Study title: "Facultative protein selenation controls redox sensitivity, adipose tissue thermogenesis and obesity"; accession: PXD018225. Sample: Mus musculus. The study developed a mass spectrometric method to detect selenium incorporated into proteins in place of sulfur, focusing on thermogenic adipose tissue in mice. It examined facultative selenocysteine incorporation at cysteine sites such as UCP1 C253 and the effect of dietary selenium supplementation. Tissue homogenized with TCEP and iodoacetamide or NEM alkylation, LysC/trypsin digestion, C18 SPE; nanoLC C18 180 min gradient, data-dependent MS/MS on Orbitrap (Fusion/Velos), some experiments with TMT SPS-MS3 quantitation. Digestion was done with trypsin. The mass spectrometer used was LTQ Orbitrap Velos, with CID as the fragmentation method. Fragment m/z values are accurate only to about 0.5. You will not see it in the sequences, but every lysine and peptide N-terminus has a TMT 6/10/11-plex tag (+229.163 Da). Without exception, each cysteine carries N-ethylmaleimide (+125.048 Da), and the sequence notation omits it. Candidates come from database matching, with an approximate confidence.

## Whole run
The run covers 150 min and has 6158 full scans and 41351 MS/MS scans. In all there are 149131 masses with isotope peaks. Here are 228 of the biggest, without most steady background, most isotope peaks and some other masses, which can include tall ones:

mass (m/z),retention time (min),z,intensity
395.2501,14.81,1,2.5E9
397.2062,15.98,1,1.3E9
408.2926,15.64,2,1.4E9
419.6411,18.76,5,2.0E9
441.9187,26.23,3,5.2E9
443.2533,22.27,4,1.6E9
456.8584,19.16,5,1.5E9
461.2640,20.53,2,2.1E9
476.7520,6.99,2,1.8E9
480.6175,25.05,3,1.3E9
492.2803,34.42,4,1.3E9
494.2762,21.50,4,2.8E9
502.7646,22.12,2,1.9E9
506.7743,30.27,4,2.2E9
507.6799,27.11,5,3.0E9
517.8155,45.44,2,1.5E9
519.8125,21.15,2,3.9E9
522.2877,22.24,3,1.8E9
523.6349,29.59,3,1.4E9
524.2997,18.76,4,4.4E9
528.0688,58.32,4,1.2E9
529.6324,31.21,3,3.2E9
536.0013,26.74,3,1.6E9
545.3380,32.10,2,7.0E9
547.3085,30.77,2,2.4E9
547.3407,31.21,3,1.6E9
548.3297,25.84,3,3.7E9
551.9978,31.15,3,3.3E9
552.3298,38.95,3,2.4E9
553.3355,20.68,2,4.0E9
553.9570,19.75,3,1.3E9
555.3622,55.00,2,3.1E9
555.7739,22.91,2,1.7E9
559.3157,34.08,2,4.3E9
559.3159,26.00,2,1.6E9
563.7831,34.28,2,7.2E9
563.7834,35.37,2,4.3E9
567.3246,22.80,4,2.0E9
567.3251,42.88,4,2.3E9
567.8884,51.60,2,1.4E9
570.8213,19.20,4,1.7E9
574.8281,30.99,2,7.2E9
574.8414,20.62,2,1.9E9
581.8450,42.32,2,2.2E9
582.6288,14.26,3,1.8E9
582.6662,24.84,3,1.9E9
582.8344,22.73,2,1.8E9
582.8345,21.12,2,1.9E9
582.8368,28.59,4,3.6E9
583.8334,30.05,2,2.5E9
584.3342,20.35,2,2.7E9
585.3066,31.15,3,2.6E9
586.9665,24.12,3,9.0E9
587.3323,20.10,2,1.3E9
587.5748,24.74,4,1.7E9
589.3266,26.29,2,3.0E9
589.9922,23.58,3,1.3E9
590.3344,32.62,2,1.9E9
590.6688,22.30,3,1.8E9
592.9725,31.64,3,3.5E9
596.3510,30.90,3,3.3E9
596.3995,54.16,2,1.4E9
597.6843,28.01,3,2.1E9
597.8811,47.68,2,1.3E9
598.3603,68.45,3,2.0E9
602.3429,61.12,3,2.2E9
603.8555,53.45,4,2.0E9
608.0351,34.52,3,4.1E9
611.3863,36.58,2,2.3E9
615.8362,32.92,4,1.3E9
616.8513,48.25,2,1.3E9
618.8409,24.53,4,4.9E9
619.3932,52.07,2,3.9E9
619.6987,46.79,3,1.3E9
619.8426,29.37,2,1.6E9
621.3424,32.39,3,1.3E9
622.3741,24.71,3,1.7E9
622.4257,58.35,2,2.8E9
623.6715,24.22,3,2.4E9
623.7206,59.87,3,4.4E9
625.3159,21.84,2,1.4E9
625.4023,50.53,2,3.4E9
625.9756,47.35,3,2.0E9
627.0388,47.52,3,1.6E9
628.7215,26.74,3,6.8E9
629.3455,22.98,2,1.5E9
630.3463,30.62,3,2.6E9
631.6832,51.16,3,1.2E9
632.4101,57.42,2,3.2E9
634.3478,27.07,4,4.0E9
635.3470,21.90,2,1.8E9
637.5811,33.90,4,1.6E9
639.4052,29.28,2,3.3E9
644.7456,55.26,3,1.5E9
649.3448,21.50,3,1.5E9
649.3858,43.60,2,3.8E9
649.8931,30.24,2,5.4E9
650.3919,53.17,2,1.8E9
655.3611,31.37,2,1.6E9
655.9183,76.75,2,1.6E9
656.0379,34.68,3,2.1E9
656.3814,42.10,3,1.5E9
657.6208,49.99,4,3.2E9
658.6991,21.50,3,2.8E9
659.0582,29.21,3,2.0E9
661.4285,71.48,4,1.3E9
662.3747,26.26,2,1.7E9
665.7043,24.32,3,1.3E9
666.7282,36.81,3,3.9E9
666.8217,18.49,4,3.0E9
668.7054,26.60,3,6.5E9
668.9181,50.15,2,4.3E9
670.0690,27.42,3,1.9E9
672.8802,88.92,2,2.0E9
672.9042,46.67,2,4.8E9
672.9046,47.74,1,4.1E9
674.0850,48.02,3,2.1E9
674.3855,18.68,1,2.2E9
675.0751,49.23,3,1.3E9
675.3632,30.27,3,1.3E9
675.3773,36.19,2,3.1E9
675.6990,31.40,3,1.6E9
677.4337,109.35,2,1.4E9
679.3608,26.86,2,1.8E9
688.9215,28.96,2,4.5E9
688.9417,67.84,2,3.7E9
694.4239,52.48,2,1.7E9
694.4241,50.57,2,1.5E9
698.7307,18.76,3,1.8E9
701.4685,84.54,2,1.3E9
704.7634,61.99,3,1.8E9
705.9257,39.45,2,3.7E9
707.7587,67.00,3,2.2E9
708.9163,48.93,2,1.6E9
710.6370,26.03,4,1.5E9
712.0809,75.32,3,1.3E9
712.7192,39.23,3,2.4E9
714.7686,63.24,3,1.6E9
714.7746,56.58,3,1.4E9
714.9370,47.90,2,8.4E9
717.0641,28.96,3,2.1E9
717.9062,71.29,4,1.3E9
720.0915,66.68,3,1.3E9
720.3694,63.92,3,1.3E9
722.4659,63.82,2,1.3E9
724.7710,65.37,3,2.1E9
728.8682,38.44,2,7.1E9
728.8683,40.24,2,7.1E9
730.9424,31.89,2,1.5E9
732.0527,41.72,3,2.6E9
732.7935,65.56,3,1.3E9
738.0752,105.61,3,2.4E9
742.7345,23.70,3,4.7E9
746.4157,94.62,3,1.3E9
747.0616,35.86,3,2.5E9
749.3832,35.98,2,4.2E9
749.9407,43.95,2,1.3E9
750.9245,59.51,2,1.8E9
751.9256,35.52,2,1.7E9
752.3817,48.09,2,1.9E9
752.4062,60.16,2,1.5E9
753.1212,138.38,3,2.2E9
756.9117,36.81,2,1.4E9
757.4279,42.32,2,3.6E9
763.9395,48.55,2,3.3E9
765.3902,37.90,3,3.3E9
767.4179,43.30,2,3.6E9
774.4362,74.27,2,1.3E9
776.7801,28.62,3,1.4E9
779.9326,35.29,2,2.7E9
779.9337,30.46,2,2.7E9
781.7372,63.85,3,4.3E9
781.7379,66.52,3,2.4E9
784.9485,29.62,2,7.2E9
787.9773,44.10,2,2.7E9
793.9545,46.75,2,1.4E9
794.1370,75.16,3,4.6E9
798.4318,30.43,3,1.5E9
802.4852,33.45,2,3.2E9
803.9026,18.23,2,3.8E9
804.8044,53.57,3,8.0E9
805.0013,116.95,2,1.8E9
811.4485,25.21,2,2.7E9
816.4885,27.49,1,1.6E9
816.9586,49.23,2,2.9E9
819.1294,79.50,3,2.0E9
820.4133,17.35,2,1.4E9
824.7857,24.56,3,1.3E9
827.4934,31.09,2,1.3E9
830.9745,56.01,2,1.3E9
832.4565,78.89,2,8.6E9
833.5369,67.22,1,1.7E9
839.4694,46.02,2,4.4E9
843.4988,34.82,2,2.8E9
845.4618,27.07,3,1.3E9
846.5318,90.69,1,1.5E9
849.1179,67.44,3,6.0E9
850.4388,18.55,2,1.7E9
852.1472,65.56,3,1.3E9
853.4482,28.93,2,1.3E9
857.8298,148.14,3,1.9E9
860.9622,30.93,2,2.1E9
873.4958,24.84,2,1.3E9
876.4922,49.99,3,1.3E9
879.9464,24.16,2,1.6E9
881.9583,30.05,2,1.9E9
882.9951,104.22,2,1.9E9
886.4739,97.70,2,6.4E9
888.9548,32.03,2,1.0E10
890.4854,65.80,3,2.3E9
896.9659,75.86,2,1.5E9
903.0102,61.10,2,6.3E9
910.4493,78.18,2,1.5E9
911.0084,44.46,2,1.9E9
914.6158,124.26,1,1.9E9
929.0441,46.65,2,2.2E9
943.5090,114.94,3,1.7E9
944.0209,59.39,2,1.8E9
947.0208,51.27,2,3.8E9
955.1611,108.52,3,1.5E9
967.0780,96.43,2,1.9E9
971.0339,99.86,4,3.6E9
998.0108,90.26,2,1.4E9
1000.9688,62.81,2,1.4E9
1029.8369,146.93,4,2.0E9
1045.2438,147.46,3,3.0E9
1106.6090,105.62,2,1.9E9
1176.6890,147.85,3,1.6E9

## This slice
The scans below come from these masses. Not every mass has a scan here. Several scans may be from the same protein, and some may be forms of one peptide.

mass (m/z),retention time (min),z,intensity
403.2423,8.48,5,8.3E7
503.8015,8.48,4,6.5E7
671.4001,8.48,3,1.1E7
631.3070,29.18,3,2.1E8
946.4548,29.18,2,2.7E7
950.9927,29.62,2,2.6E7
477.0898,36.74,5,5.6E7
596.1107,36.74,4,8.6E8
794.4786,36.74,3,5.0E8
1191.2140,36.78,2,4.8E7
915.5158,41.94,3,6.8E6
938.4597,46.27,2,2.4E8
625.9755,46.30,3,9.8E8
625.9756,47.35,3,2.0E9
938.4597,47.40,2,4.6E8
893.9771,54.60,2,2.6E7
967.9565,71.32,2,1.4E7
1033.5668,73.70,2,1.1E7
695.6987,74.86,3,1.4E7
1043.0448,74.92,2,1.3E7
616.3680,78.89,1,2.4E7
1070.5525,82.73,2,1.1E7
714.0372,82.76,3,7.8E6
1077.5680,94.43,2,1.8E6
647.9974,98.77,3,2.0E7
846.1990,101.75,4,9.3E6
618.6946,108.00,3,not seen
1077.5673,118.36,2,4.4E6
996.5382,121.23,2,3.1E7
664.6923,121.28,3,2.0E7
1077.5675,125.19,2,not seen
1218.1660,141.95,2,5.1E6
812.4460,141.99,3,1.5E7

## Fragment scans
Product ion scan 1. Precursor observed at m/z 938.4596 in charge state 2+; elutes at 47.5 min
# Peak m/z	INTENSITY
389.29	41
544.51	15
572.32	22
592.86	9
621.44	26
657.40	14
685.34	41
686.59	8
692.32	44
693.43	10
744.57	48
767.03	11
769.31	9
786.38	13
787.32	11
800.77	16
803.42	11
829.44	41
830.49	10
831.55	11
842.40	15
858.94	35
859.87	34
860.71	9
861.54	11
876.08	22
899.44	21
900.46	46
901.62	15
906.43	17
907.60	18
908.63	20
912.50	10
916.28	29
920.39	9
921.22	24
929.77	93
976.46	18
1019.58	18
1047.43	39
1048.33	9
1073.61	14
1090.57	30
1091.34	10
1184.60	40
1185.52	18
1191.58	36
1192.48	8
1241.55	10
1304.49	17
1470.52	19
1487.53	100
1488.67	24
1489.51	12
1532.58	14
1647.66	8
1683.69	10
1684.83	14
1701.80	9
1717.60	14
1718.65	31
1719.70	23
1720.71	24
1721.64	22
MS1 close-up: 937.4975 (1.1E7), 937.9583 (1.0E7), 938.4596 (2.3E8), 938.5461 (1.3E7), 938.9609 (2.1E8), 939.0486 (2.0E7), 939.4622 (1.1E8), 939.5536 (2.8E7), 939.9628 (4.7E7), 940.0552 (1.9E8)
Leading candidate: NCLTNFHGMDLTR
Assignment confidence: 0.99
Also possible: -
Source protein: Small ribosomal subunit protein eS1 (Rps3a, P97351)
Assignments:
y3+: 389.29
b2+: 572.32
b7++: 592.86
b8++: 621.44
a3+: 657.40
b3+: 685.34
y6+: 692.32
y6+ 13C: 693.43
b10++: 744.57
y12++: 767.03
b4-NH3+: 769.31
b4+: 786.38
y7+: 829.44
y7+ 13C: 830.49
b5+: 900.46
b5+ 13C: 901.62
precursor-H2O++: 929.77
y8+: 976.46
a6+: 1019.58
b6+: 1047.43
b6+ 13C: 1048.33
y9+: 1090.57
b7+: 1184.60
b7+ 13C: 1185.52
y10+: 1191.58
y10+ 13C: 1192.48
b8+: 1241.55
b10+: 1487.53
b10+ 13C: 1488.67
y12+: 1532.58
b12-NH3+: 1684.83
b12+: 1701.80

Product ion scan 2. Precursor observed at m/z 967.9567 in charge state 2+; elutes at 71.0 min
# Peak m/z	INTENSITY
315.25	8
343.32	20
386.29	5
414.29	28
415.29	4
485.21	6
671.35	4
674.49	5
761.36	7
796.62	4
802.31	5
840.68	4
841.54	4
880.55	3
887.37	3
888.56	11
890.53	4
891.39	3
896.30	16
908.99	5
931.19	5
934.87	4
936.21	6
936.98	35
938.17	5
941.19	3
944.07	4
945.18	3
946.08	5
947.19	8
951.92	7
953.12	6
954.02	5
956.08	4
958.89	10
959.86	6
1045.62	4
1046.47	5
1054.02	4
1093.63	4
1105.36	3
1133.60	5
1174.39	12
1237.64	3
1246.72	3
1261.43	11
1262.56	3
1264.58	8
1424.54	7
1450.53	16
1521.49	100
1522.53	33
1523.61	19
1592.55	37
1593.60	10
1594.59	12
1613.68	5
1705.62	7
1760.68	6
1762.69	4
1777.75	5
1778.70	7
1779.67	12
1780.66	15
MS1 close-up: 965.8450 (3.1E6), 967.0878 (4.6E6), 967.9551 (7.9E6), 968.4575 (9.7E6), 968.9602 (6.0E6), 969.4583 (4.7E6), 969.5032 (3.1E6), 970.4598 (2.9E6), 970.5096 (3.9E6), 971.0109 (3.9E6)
Leading candidate: LAPYSGCSMGEYFR
Assignment confidence: 0.99
Also possible: -
Source protein: ATP synthase F(1) complex subunit alpha, mitochondrial (Atp5f1a, Q03265)
Assignments:
a1+: 315.25
b1+: 343.32
a2+: 386.29
b2+: 414.29
b2+ 13C: 415.29
y3+: 485.21
y5+: 671.35
b4+: 674.49
b5+: 761.36
y6+: 802.31
precursor-H2O++: 958.89
b7+: 1046.47
b8+: 1133.60
y9+: 1174.39
y10+: 1261.43
y10+ 13C: 1262.56
b9+: 1264.58
y11+: 1424.54
b11+: 1450.53
y12+: 1521.49
y12+ 13C: 1522.53
y13+: 1592.55
y13+ 13C: 1593.60
b12+: 1613.68
b13+: 1760.68

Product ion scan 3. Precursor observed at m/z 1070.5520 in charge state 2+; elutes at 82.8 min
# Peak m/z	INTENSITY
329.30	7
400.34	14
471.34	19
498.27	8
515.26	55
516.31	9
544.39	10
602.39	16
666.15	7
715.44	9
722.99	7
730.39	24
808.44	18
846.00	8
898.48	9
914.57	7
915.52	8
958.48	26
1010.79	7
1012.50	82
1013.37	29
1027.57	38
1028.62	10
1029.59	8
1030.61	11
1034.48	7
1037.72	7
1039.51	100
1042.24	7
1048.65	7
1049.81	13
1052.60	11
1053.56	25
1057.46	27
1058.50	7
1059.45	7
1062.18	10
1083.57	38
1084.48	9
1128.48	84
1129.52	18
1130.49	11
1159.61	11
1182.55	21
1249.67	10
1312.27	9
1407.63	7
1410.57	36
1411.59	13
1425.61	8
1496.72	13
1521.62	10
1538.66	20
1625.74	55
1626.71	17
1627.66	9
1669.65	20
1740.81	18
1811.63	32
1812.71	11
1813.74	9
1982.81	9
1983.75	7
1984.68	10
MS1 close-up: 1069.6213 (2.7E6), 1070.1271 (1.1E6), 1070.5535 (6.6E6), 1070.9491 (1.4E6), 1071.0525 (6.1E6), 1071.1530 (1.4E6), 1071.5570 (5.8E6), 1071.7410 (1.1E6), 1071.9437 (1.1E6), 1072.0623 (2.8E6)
Leading candidate: VAAMQCVAPSIAEPGWR
Assignment confidence: 0.99
Also possible: -
Source protein: Isoform 2 of Trafficking protein particle complex subunit 9 (Trappc9, Q3U0M1-2) (or a close relative)
Assignments:
b1+: 329.30
b2+: 400.34
b3+: 471.34
y4+: 515.26
y4+ 13C: 516.31
b4+: 602.39
y6+: 715.44
b5+: 730.39
y8-NH3+: 898.48
y8+: 915.52
b6+: 958.48
y9+: 1012.50
y9+ 13C: 1013.37
b7-H2O+: 1039.51
b7+: 1057.46
b7+ 13C: 1058.50
y10+: 1083.57
y10+ 13C: 1084.48
b8+: 1128.48
b8+ 13C: 1129.52
y11+: 1182.55
b11-H2O+: 1407.63
y12+: 1410.57
y12+ 13C: 1411.59
b11+: 1425.61
b12+: 1496.72
y13-NH3+: 1521.62
y13+: 1538.66
b13+: 1625.74
b13+ 13C: 1626.71
y14+: 1669.65
y15+: 1740.81
y16+: 1811.63
y16+ 13C: 1812.71

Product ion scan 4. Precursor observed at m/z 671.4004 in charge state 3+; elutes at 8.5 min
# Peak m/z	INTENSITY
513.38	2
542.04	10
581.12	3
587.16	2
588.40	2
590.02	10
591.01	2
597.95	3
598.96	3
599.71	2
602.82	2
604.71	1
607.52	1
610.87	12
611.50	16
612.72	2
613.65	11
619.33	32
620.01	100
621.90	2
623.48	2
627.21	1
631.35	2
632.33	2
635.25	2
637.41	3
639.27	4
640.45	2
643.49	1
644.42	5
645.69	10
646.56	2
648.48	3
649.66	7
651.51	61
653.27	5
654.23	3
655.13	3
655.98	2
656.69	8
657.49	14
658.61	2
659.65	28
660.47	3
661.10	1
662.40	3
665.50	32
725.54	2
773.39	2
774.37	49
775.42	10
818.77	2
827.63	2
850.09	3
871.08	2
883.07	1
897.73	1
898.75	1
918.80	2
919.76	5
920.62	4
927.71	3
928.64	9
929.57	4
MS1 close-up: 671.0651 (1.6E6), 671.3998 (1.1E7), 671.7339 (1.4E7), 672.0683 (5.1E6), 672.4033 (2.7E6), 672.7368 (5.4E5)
Leading candidate: ESAAADKRPTVRPR
Assignment confidence: 0.90
Also possible: -
Source protein: NADH dehydrogenase [ubiquinone] iron-sulfur protein 3, mitochondrial (Ndufs3, Q9DCT2)
Assignments:
y8-H2O++: 610.87
b13+++: 613.65
y8++: 620.01
b8++: 644.42
precursor-H2O+++: 665.50
b6+: 774.37
b6+ 13C: 775.42
y13++: 827.63
b13++: 919.76

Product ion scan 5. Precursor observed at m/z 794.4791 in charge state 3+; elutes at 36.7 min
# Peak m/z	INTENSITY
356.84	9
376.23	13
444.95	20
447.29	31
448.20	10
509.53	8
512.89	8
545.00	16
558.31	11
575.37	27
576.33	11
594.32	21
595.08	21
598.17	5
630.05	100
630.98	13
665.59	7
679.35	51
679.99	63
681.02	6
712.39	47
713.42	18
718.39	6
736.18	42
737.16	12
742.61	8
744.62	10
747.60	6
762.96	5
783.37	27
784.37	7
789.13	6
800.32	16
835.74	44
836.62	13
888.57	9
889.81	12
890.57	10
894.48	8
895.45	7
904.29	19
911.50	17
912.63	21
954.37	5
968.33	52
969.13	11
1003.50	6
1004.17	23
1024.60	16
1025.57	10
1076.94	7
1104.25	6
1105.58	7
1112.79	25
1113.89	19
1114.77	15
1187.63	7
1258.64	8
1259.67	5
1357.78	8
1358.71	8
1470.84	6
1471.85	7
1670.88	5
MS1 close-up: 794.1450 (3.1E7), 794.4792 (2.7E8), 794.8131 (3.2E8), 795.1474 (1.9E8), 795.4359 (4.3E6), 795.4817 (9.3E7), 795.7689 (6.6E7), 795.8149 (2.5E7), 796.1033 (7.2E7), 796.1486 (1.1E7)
Leading candidate: SKVDEAVAVLQAHQAK
Assignment confidence: 0.99
Also possible: -
Source protein: Polyadenylate-binding protein 1 (Pabpc1, P29341)
Assignments:
y4++: 356.84
y1+: 376.23
b4++: 444.95
y2+: 447.29
y2+ 13C: 448.20
b5++: 509.53
y7++: 512.89
b6++: 545.00
y3-NH3+: 558.31
y3+: 575.37
y3+ 13C: 576.33
b7++: 594.32
y9++: 598.17
b8++: 630.05
b9++: 679.35
y4+: 712.39
y4+ 13C: 713.42
b10++: 736.18
y12++: 747.60
y5+: 783.37
y5+ 13C: 784.37
b11++: 800.32
b12++: 835.74
b4+: 888.57
y6-NH3+: 894.48
b13++: 904.29
y6+: 911.50
b14++: 968.33
b15++: 1003.50
y7+: 1024.60
y7+ 13C: 1025.57
b7+: 1187.63
b8+: 1258.64
b8+ 13C: 1259.67
b9+: 1357.78
b9+ 13C: 1358.71
b10+: 1470.84

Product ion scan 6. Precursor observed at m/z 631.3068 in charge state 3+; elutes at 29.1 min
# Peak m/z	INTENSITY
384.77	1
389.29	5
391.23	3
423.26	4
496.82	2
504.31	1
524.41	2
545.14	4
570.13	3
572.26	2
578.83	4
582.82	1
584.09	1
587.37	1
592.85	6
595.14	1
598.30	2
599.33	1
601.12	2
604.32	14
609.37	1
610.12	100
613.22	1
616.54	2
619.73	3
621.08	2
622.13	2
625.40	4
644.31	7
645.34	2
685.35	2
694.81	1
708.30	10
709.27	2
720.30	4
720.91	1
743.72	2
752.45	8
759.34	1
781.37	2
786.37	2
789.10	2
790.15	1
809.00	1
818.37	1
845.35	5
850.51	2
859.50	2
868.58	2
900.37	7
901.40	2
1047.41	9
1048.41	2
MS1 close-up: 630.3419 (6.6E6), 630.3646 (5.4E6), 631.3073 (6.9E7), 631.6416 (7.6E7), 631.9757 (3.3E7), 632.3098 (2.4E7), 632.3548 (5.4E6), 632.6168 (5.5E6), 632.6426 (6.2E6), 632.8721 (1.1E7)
Relative to scan 1, this peptide measures about 15.99 Da heavier. Shared peaks include scan 1's b5+, b6+, b7++ and y3+. Moved by the same mass, divided by the ion's charge: that scan's b10++ to 752.45, y6+ to 708.30, y7+ to 845.35.
Leading candidate: NCLTNFHGM(+15.99)DLTR
Assignment confidence: 0.99
Also possible: -
Source protein: Small ribosomal subunit protein eS1 (Rps3a, P97351)
Assignments:
y3+: 389.29
y7++: 423.26
b7++: 592.85
y10++: 604.32
precursor-H2O+++: 625.40
y6+: 708.30
y6+ 13C: 709.27
b10++: 752.45
y7+: 845.35
b12-H2O++: 850.51
b5+: 900.37
b5+ 13C: 901.40
b6+: 1047.41
b6+ 13C: 1048.41

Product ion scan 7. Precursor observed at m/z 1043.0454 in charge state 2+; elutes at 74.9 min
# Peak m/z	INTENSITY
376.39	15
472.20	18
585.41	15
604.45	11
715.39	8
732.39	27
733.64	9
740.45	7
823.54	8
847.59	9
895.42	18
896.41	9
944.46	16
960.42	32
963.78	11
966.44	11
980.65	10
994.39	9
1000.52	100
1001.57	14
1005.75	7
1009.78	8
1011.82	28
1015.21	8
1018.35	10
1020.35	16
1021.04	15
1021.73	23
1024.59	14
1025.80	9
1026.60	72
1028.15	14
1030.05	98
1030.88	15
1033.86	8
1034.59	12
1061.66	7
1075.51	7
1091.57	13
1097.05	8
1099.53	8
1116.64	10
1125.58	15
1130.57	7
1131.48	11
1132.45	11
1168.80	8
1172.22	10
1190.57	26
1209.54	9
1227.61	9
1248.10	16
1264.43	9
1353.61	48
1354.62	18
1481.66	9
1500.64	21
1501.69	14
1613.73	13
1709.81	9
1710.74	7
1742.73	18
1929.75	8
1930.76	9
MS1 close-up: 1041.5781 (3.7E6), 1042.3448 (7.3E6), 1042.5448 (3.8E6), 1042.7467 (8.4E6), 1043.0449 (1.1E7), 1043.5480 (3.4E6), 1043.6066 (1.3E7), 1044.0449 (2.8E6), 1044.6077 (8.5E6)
Leading candidate: IELFCTEYQNNK
Assignment confidence: 0.99
Also possible: -
Source protein: COMM domain-containing protein 3 (Commd3, Q63829)
Assignments:
y1+: 376.39
b2+: 472.20
b3+: 585.41
y3+: 604.45
y4+ or b4+: 732.39
y5+: 895.42
y5+ 13C: 896.41
b5+: 960.42
y6+: 1024.59
precursor-H2O++: 1033.86
b6+: 1061.66
y7+: 1125.58
b7+: 1190.57
y8+: 1353.61
y8+ 13C: 1354.62
b9+: 1481.66
y9+: 1500.64
y9+ 13C: 1501.69
y10+: 1613.73
b11+: 1709.81
b11+ 13C: 1710.74
y11+: 1742.73

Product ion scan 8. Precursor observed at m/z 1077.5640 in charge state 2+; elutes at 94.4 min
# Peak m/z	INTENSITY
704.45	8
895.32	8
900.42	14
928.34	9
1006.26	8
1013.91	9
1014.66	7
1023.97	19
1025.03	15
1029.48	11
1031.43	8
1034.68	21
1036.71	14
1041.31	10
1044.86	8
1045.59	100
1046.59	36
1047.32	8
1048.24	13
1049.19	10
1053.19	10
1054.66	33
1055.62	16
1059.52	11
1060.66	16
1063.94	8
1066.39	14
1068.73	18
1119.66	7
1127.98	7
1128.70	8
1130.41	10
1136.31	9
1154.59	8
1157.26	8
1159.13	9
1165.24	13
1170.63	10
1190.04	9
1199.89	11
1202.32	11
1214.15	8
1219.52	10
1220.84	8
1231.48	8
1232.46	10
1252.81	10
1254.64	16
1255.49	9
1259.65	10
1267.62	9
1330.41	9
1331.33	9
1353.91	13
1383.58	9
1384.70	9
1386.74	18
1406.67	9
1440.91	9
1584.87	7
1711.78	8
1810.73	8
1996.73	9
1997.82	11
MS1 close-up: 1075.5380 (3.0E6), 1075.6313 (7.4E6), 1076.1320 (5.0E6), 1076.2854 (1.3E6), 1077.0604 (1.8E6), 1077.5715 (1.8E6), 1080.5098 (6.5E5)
Leading candidate: NVQAEEMVEFS(+27.99)SGLK
Assignment confidence: 0.20
Also possible: NVQAEEMVEFSS(+27.99)GLK - 0.20
Too few site-determining ions to place the modification firmly.
Source protein: ATP synthase F(1) complex subunit alpha, mitochondrial (Atp5f1a, Q03265), if the peptide is right
Assignments for the leading candidate:
y6+: 895.32
b6+: 900.42
b7-NH3+: 1014.66
b7+: 1031.43
precursor-H2O++: 1068.73
b8+: 1130.41
y9+: 1254.64
y9+ 13C: 1255.49
b9+: 1259.65
y10+: 1383.58
y10+ 13C: 1384.70
b10+: 1406.67
y13+: 1711.78
y14+: 1810.73

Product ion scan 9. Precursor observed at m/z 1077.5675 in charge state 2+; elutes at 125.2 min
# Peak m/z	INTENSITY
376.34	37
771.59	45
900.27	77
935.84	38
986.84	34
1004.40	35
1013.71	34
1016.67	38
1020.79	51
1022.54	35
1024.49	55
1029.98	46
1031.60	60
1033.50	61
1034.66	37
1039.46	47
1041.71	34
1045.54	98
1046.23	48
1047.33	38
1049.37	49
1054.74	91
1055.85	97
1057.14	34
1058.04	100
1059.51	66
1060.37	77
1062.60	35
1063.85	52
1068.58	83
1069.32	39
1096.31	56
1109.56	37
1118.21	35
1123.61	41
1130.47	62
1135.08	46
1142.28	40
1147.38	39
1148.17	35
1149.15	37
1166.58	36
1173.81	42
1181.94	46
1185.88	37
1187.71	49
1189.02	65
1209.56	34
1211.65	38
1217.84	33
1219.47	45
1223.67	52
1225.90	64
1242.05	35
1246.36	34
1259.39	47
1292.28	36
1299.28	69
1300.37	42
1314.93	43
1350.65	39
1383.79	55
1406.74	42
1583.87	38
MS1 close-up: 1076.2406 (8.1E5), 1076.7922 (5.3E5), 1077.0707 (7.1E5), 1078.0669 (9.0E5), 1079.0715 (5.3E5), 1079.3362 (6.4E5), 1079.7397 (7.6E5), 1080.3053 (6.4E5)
Leading candidate: NVQAEEMVEFS(+27.99)SGLK
Assignment confidence: 0.45
Also possible: NVQAEEMVEFSS(+27.99)GLK - 0.45
Too few site-determining ions to place the modification firmly.
Source protein: ATP synthase F(1) complex subunit alpha, mitochondrial (Atp5f1a, Q03265)
Assignments for the leading candidate:
y1+: 376.34
b6+: 900.27
y7+: 1024.49
b7+: 1031.60
precursor-H2O++: 1068.58
y8+: 1123.61
b8+: 1130.47
b9+: 1259.39
y10+: 1383.79
b10+: 1406.74
y12+: 1583.87

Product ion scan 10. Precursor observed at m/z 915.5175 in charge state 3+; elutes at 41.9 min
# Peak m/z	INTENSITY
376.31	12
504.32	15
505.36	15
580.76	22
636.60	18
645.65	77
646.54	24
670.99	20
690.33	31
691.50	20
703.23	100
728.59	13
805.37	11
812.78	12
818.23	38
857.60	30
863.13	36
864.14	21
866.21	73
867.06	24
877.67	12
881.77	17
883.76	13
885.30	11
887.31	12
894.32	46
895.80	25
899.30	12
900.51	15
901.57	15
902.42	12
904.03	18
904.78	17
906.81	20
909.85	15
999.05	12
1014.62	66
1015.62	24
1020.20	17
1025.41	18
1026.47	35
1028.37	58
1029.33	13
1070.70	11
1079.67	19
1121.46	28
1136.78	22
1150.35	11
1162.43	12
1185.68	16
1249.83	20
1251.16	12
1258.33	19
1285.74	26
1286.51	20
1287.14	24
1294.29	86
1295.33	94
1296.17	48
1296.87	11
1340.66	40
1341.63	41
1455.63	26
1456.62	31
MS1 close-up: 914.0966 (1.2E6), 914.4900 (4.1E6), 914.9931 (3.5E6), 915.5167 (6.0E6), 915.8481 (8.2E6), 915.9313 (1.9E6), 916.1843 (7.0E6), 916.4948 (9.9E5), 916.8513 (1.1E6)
Leading candidate: SRDEALLPNDDELKWGAK
Assignment confidence: 0.99
Also possible: -
Source protein: Peptide-N(4)-(N-acetyl-beta-glucosaminyl)asparagine amidase (Ngly1, Q9JI78)
Assignments:
y1+: 376.31
y3+: 504.32
y7++: 645.65
b10++: 670.99
y4+: 690.33
b11++: 728.59
y11++: 866.21
precursor-H2O+++: 909.85
b7+ or y14++: 1014.62
b14++: 1028.37
b15++: 1121.46
y16++: 1136.78
b10+: 1340.66
b10+ 13C: 1341.63
b11+: 1455.63

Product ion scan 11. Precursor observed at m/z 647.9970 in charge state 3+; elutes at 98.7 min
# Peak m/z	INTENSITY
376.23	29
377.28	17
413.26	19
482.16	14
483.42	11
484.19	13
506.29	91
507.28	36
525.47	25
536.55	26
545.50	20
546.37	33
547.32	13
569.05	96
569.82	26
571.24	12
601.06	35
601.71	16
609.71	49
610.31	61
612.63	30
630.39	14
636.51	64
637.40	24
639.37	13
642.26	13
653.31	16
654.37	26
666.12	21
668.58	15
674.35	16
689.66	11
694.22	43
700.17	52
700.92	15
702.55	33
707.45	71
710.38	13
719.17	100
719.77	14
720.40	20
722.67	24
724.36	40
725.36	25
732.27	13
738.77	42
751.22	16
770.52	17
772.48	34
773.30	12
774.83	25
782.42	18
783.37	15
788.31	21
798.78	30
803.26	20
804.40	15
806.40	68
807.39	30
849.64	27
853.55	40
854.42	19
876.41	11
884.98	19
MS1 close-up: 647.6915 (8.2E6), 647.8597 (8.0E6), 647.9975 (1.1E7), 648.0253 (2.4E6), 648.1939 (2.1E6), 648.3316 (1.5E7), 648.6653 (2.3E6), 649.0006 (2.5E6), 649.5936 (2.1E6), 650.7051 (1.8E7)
Leading candidate: FDLNSPWEAFPAYR
Assignment confidence: 0.99
Also possible: -
Source protein: NADH dehydrogenase [ubiquinone] iron-sulfur protein 3, mitochondrial (Ndufs3, Q9DCT2)
Assignments:
y4+: 506.29
y4+ 13C: 507.28
b7++: 545.50
y9++: 569.05
b8++: 609.71
y5+: 653.31
b10++: 719.17
y6+: 724.36
b5+: 806.40
b5+ 13C: 807.39
y7+: 853.55
y7+ 13C: 854.42

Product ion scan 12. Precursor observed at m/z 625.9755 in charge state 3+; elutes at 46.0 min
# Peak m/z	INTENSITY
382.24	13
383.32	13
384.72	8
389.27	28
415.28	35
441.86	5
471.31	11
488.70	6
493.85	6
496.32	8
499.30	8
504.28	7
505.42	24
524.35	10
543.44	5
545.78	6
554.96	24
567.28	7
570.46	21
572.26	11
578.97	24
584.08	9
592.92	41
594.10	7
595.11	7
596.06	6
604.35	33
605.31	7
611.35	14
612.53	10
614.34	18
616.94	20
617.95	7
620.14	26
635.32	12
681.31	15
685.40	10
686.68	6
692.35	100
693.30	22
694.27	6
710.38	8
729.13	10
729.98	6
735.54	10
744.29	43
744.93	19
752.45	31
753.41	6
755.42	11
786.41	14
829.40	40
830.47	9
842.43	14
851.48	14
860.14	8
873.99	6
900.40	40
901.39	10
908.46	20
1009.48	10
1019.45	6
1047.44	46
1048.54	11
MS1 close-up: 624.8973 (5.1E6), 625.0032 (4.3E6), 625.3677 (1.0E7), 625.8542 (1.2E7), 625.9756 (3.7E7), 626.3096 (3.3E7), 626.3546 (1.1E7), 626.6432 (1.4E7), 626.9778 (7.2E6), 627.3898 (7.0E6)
The same neutral mass as scan 1, at another charge, but 2 min earlier. Recurring here: that scan's b4+, b5+, b6+, b7++, b10++, y3+, y6+ and y7+.
Leading candidate: NCLTNFHGMDLTR
Assignment confidence: 0.99
Also possible: -
Source protein: Small ribosomal subunit protein eS1 (Rps3a, P97351)
Assignments:
y3+: 389.27
y7++: 415.28
y8++: 488.70
y4+: 504.28
b6++: 524.35
y9++: 545.78
b2+: 572.26
b7++: 592.92
precursor-H2O+++: 620.14
y5+: 635.32
b3+: 685.40
y6+: 692.35
y6+ 13C: 693.30
b10++: 744.29
b4+: 786.41
y7+: 829.40
y7+ 13C: 830.47
b12-H2O++: 842.43
b12++: 851.48
b5+: 900.40
b5+ 13C: 901.39
b6+: 1047.44
b6+ 13C: 1048.54

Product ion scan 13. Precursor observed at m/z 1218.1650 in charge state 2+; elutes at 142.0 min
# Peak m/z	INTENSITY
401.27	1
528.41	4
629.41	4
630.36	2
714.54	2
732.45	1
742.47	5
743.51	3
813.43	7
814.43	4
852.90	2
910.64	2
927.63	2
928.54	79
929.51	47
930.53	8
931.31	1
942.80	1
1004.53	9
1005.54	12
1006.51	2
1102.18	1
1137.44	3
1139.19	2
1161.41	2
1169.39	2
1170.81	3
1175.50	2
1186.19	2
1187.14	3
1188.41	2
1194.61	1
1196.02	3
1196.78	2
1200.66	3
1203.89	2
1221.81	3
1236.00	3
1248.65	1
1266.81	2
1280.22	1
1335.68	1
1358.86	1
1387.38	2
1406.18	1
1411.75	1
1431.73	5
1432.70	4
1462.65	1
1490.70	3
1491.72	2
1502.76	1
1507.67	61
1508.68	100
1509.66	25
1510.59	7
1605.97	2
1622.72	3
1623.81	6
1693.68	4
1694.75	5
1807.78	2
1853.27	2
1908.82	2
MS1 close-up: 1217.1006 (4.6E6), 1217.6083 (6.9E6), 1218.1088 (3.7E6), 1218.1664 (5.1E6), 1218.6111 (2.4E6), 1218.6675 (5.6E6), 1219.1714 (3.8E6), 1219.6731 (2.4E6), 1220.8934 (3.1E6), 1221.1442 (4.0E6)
Leading candidate: GIQTLADPGSFDSNAFALLLR
Assignment confidence: 0.90
Also possible: -
Source protein: COMM domain-containing protein 3 (Commd3, Q63829)
Assignments:
y3+: 401.27
b3+: 528.41
b4+: 629.41
b4+ 13C: 630.36
y6+: 732.45
b5+: 742.47
b5+ 13C: 743.51
b6+: 813.43
b6+ 13C: 814.43
b7-H2O+: 910.64
b7+: 928.54
b7+ 13C: 929.51
y9+: 1004.53
y11-H2O+: 1248.65
y12-H2O+: 1335.68
b12+: 1431.73
b12+ 13C: 1432.70
y14+: 1507.67
y15+: 1622.72
y16+: 1693.68
y16+ 13C: 1694.75

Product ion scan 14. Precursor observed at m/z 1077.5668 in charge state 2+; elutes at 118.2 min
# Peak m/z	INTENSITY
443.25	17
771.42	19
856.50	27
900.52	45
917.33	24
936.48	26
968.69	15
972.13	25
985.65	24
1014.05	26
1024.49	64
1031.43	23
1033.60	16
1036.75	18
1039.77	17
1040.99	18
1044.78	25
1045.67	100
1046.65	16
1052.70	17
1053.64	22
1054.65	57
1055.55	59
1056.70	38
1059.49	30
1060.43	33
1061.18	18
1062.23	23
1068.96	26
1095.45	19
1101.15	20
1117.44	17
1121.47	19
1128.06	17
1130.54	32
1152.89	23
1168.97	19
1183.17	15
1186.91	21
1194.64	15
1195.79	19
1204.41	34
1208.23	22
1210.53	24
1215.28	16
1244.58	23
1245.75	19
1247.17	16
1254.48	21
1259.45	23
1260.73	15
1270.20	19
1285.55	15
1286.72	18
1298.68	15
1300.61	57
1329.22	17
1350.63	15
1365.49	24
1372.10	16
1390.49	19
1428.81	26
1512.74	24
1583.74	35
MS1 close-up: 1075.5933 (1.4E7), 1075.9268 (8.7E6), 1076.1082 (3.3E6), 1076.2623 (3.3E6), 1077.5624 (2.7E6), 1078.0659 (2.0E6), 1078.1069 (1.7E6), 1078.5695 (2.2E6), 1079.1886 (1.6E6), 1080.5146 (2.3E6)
Leading candidate: NVQAEEMVEFS(+27.99)SGLK
Assignment confidence: 0.45
Also possible: NVQAEEMVEFSS(+27.99)GLK - 0.40
Too few site-determining ions to place the modification firmly.
Source protein: ATP synthase F(1) complex subunit alpha, mitochondrial (Atp5f1a, Q03265)
Assignments for the leading candidate:
b2+: 443.25
b5+: 771.42
y13++: 856.50
b6+: 900.52
y7+: 1024.49
b7+: 1031.43
b8+: 1130.54
b9+: 1259.45
y11+: 1512.74
y12+: 1583.74

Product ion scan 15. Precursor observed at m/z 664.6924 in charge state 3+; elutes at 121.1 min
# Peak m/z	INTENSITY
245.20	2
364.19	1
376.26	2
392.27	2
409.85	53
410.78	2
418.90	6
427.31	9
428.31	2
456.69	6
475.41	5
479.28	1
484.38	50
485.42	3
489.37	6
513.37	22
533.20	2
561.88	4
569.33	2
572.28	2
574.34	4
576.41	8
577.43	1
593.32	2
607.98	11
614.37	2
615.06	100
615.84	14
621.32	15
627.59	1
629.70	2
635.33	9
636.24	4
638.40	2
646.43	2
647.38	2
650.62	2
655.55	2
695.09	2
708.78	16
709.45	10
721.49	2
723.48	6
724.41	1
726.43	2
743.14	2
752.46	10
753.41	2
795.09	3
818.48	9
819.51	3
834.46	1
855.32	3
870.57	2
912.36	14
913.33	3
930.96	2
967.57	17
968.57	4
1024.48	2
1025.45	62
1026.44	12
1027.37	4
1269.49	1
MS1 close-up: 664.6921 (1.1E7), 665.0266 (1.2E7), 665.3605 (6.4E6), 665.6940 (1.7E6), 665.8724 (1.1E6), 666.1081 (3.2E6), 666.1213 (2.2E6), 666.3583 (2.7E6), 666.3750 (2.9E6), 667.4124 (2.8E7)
Leading candidate: SDMYEGLPFFSKL
Assignment confidence: 0.99
Also possible: -
Source protein: Calcium-independent phospholipase A2-gamma (Pnpla8, Q8K1N1)
Assignments:
b6++: 456.69
y6-H2O++: 475.41
y6++: 484.38
y2+: 489.37
b7++: 513.37
b8++: 561.88
y3+: 576.41
y3+ 13C: 577.43
b9++: 635.33
b10++: 708.78
y4+: 723.48
y4+ 13C: 724.41
b4+: 726.43
b11++: 752.46
b5+: 855.32
b6+: 912.36
b6+ 13C: 913.33
y6+: 967.57
y6+ 13C: 968.57
b7+: 1025.45
b7+ 13C: 1026.44

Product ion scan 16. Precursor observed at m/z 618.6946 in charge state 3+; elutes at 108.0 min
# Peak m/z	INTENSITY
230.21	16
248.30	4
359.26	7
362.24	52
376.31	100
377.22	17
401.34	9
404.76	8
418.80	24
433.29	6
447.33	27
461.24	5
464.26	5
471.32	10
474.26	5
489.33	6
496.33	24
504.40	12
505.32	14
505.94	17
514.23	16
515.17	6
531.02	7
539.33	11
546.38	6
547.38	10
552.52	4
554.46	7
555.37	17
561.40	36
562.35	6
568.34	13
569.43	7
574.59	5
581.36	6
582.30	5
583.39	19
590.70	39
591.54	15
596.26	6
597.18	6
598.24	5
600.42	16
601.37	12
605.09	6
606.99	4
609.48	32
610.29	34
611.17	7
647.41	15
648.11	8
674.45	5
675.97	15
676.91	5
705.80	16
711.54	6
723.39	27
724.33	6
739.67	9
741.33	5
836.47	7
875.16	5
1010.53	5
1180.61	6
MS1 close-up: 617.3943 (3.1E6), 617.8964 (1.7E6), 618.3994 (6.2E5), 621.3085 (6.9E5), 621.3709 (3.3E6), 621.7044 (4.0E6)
Leading candidate: LYCIYVAIGQK
Assignment confidence: 0.99
Also possible: -
Source protein: ATP synthase F(1) complex subunit alpha, mitochondrial (Atp5f1a, Q03265)
Assignments:
y1-NH3+: 359.26
y1+: 376.31
y1+ 13C: 377.22
y2+: 504.40
b5++: 505.94
b6-H2O++: 546.38
b6++: 555.37
y3+: 561.40
y3+ 13C: 562.35
b7++: 590.70
b8++: 647.41
y4+: 674.45
b9++: 675.97
b5+: 1010.53
b7+: 1180.61

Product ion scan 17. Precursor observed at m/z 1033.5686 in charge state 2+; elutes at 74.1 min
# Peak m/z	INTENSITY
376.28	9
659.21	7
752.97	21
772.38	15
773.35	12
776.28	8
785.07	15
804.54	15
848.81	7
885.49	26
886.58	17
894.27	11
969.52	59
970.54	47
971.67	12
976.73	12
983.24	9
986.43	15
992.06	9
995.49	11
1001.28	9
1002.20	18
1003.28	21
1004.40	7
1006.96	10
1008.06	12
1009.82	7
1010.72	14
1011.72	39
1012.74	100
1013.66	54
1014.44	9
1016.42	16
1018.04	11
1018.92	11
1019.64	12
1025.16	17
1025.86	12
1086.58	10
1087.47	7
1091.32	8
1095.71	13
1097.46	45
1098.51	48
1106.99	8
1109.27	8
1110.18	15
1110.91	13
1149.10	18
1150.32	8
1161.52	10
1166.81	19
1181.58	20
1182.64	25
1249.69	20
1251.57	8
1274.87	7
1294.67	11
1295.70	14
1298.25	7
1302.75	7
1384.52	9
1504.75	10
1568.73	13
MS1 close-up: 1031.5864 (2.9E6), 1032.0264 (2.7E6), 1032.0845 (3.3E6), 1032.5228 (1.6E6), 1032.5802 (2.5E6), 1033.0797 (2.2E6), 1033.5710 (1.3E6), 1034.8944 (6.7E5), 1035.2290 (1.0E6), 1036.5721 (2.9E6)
Leading candidate: ADENILPDPYYGLK
Assignment confidence: 0.90
Also possible: -
Source protein: Cell migration-inducing and hyaluronan-binding protein (Cemip, Q8BI06)
Assignments:
y1+: 376.28
b4+: 659.21
b5+: 772.38
b6+: 885.49
b6+ 13C: 886.58
y6+: 969.52
b8+: 1097.46
y8+: 1181.58
y9+: 1294.67
y11-NH3+: 1504.75

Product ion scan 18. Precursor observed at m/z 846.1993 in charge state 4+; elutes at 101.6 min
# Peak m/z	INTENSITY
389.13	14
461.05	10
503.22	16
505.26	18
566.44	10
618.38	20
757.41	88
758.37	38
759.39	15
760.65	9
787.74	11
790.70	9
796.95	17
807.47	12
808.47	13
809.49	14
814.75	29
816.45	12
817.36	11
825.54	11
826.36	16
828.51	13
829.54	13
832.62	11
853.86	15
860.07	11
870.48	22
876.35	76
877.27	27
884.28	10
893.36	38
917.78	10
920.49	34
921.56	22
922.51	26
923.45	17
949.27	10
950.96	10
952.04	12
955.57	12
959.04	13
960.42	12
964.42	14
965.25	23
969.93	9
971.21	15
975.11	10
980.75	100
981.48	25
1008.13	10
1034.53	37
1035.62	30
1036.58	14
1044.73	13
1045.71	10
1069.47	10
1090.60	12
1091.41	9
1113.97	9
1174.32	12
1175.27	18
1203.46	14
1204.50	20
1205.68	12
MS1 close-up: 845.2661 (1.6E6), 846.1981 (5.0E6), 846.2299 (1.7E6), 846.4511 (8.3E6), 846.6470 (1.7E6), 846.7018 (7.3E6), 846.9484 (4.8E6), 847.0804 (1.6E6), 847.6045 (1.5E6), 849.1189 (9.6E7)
Leading candidate: AVPNPVINPYQPAPPSGYFMAAIPQTQNR(+14.02)
Assignment confidence: 0.35
Also possible: -
Source protein: Polyadenylate-binding protein 1 (Pabpc1, P29341), if the peptide is right
Assignments:
y6+: 757.41
y6+ 13C: 758.37
b6+: 807.47
y7+: 870.48
b15++: 893.36
b7+: 920.49
b7+ 13C: 921.56
b17++: 965.25
y18++: 980.75
b8+: 1034.53
b8+ 13C: 1035.62
y19++: 1044.73

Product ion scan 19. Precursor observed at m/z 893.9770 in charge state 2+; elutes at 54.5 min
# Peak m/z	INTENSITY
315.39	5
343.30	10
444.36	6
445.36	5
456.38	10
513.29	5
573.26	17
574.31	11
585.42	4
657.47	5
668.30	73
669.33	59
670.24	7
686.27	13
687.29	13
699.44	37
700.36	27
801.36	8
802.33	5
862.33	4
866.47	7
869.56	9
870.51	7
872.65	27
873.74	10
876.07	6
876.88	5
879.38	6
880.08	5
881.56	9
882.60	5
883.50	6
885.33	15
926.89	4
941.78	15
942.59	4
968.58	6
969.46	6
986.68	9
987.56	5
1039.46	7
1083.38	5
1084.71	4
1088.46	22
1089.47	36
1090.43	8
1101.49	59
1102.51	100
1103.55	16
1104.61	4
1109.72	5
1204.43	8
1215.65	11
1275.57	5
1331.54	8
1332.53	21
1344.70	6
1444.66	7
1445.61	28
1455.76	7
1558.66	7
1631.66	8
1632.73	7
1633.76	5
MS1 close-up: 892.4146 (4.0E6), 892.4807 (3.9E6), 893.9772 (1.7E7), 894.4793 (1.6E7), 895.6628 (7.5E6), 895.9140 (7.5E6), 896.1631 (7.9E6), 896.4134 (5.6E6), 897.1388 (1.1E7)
Leading candidate: ILGADTSVDLEET(-18.01)GR
Assignment confidence: 0.50
Also possible: ILGADTSVDLEE(-18.01)TGR - 0.20; ILGADTSVDLE(-18.01)ETGR - 0.15
Too few site-determining ions to place the modification firmly.
Source protein: ATP synthase F(1) complex subunit alpha, mitochondrial (Atp5f1a, Q03265)
Assignments for the leading candidate:
b1+: 343.30
y4+: 444.36
b2+: 456.38
b3+: 513.29
y5+: 573.26
y6-H2O+: 668.30
y6+: 686.27
b5+: 699.44
y7+: 801.36
y7+ 13C: 802.33
b7-H2O+: 869.56
y8-NH3+: 883.50
b8-H2O+: 968.58
y9-H2O+: 969.46
b8+: 986.68
y10+: 1088.46
b9+: 1101.49
y13+: 1331.54
y14+: 1444.66

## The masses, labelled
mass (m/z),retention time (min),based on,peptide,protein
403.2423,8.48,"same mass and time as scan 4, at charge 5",ESAAADKRPTVRPR,Ndufs3
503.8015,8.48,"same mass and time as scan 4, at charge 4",ESAAADKRPTVRPR,Ndufs3
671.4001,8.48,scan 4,ESAAADKRPTVRPR,Ndufs3
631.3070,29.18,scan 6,NCLTNFHGM(+15.99)DLTR,Rps3a
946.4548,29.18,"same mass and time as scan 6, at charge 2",NCLTNFHGM(+15.99)DLTR,Rps3a
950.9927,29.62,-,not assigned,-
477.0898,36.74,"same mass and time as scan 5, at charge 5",SKVDEAVAVLQAHQAK,Pabpc1
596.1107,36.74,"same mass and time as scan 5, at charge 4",SKVDEAVAVLQAHQAK,Pabpc1
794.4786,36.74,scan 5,SKVDEAVAVLQAHQAK,Pabpc1
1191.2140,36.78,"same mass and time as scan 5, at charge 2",SKVDEAVAVLQAHQAK,Pabpc1
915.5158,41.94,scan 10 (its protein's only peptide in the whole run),SRDEALLPNDDELKWGAK,Ngly1 (rests on one peptide)
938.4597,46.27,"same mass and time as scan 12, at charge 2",NCLTNFHGMDLTR,Rps3a
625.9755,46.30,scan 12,NCLTNFHGMDLTR,Rps3a
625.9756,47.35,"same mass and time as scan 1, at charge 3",NCLTNFHGMDLTR,Rps3a
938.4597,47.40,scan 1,NCLTNFHGMDLTR,Rps3a
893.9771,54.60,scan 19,ILGADTSVDLEET(-18.01)GR (site uncertain),Atp5f1a
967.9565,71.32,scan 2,LAPYSGCSMGEYFR,Atp5f1a
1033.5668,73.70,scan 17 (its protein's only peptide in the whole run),ADENILPDPYYGLK,Cemip (rests on one peptide)
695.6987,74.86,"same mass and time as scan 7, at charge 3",IELFCTEYQNNK,Commd3
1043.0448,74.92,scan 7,IELFCTEYQNNK,Commd3
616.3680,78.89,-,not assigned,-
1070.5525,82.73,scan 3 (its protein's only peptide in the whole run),VAAMQCVAPSIAEPGWR,Trappc9 (or a close relative) (rests on one peptide)
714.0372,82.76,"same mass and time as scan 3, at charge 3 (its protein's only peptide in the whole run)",VAAMQCVAPSIAEPGWR,Trappc9 (or a close relative) (rests on one peptide)
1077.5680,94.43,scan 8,NVQAEEMVEFS(+27.99)SGLK (only a guess),"Atp5f1a, if the peptide is right"
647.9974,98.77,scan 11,FDLNSPWEAFPAYR,Ndufs3
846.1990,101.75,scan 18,AVPNPVINPYQPAPPSGYFMAAIPQTQNR(+14.02) (only a guess),"Pabpc1, if the peptide is right"
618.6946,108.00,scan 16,LYCIYVAIGQK,Atp5f1a
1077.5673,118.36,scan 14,NVQAEEMVEFS(+27.99)SGLK (site uncertain),Atp5f1a
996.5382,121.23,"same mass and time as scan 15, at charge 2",SDMYEGLPFFSKL,Pnpla8
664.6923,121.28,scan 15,SDMYEGLPFFSKL,Pnpla8
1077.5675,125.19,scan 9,NVQAEEMVEFS(+27.99)SGLK (site uncertain),Atp5f1a
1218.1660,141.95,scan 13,GIQTLADPGSFDSNAFALLLR,Commd3
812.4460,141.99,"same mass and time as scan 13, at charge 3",GIQTLADPGSFDSNAFALLLR,Commd3

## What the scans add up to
- Scans 2, 9, 14, 16 and 19: 4 peptides of ATP synthase F(1) complex subunit alpha, mitochondrial (Atp5f1a, Q03265). These scans cover residues 59-73, 89-103, 242-252 and 288-301 of its 553 residues. Scan 8 may belong here too.
- Scans 4 and 11: 2 peptides of NADH dehydrogenase [ubiquinone] iron-sulfur protein 3, mitochondrial (Ndufs3, Q9DCT2). These scans cover residues 36-49 and 232-245 of its 263 residues.
- Scans 7 and 13: 2 peptides of COMM domain-containing protein 3 (Commd3, Q63829). These scans cover residues 10-30 and 97-108 of its 195 residues.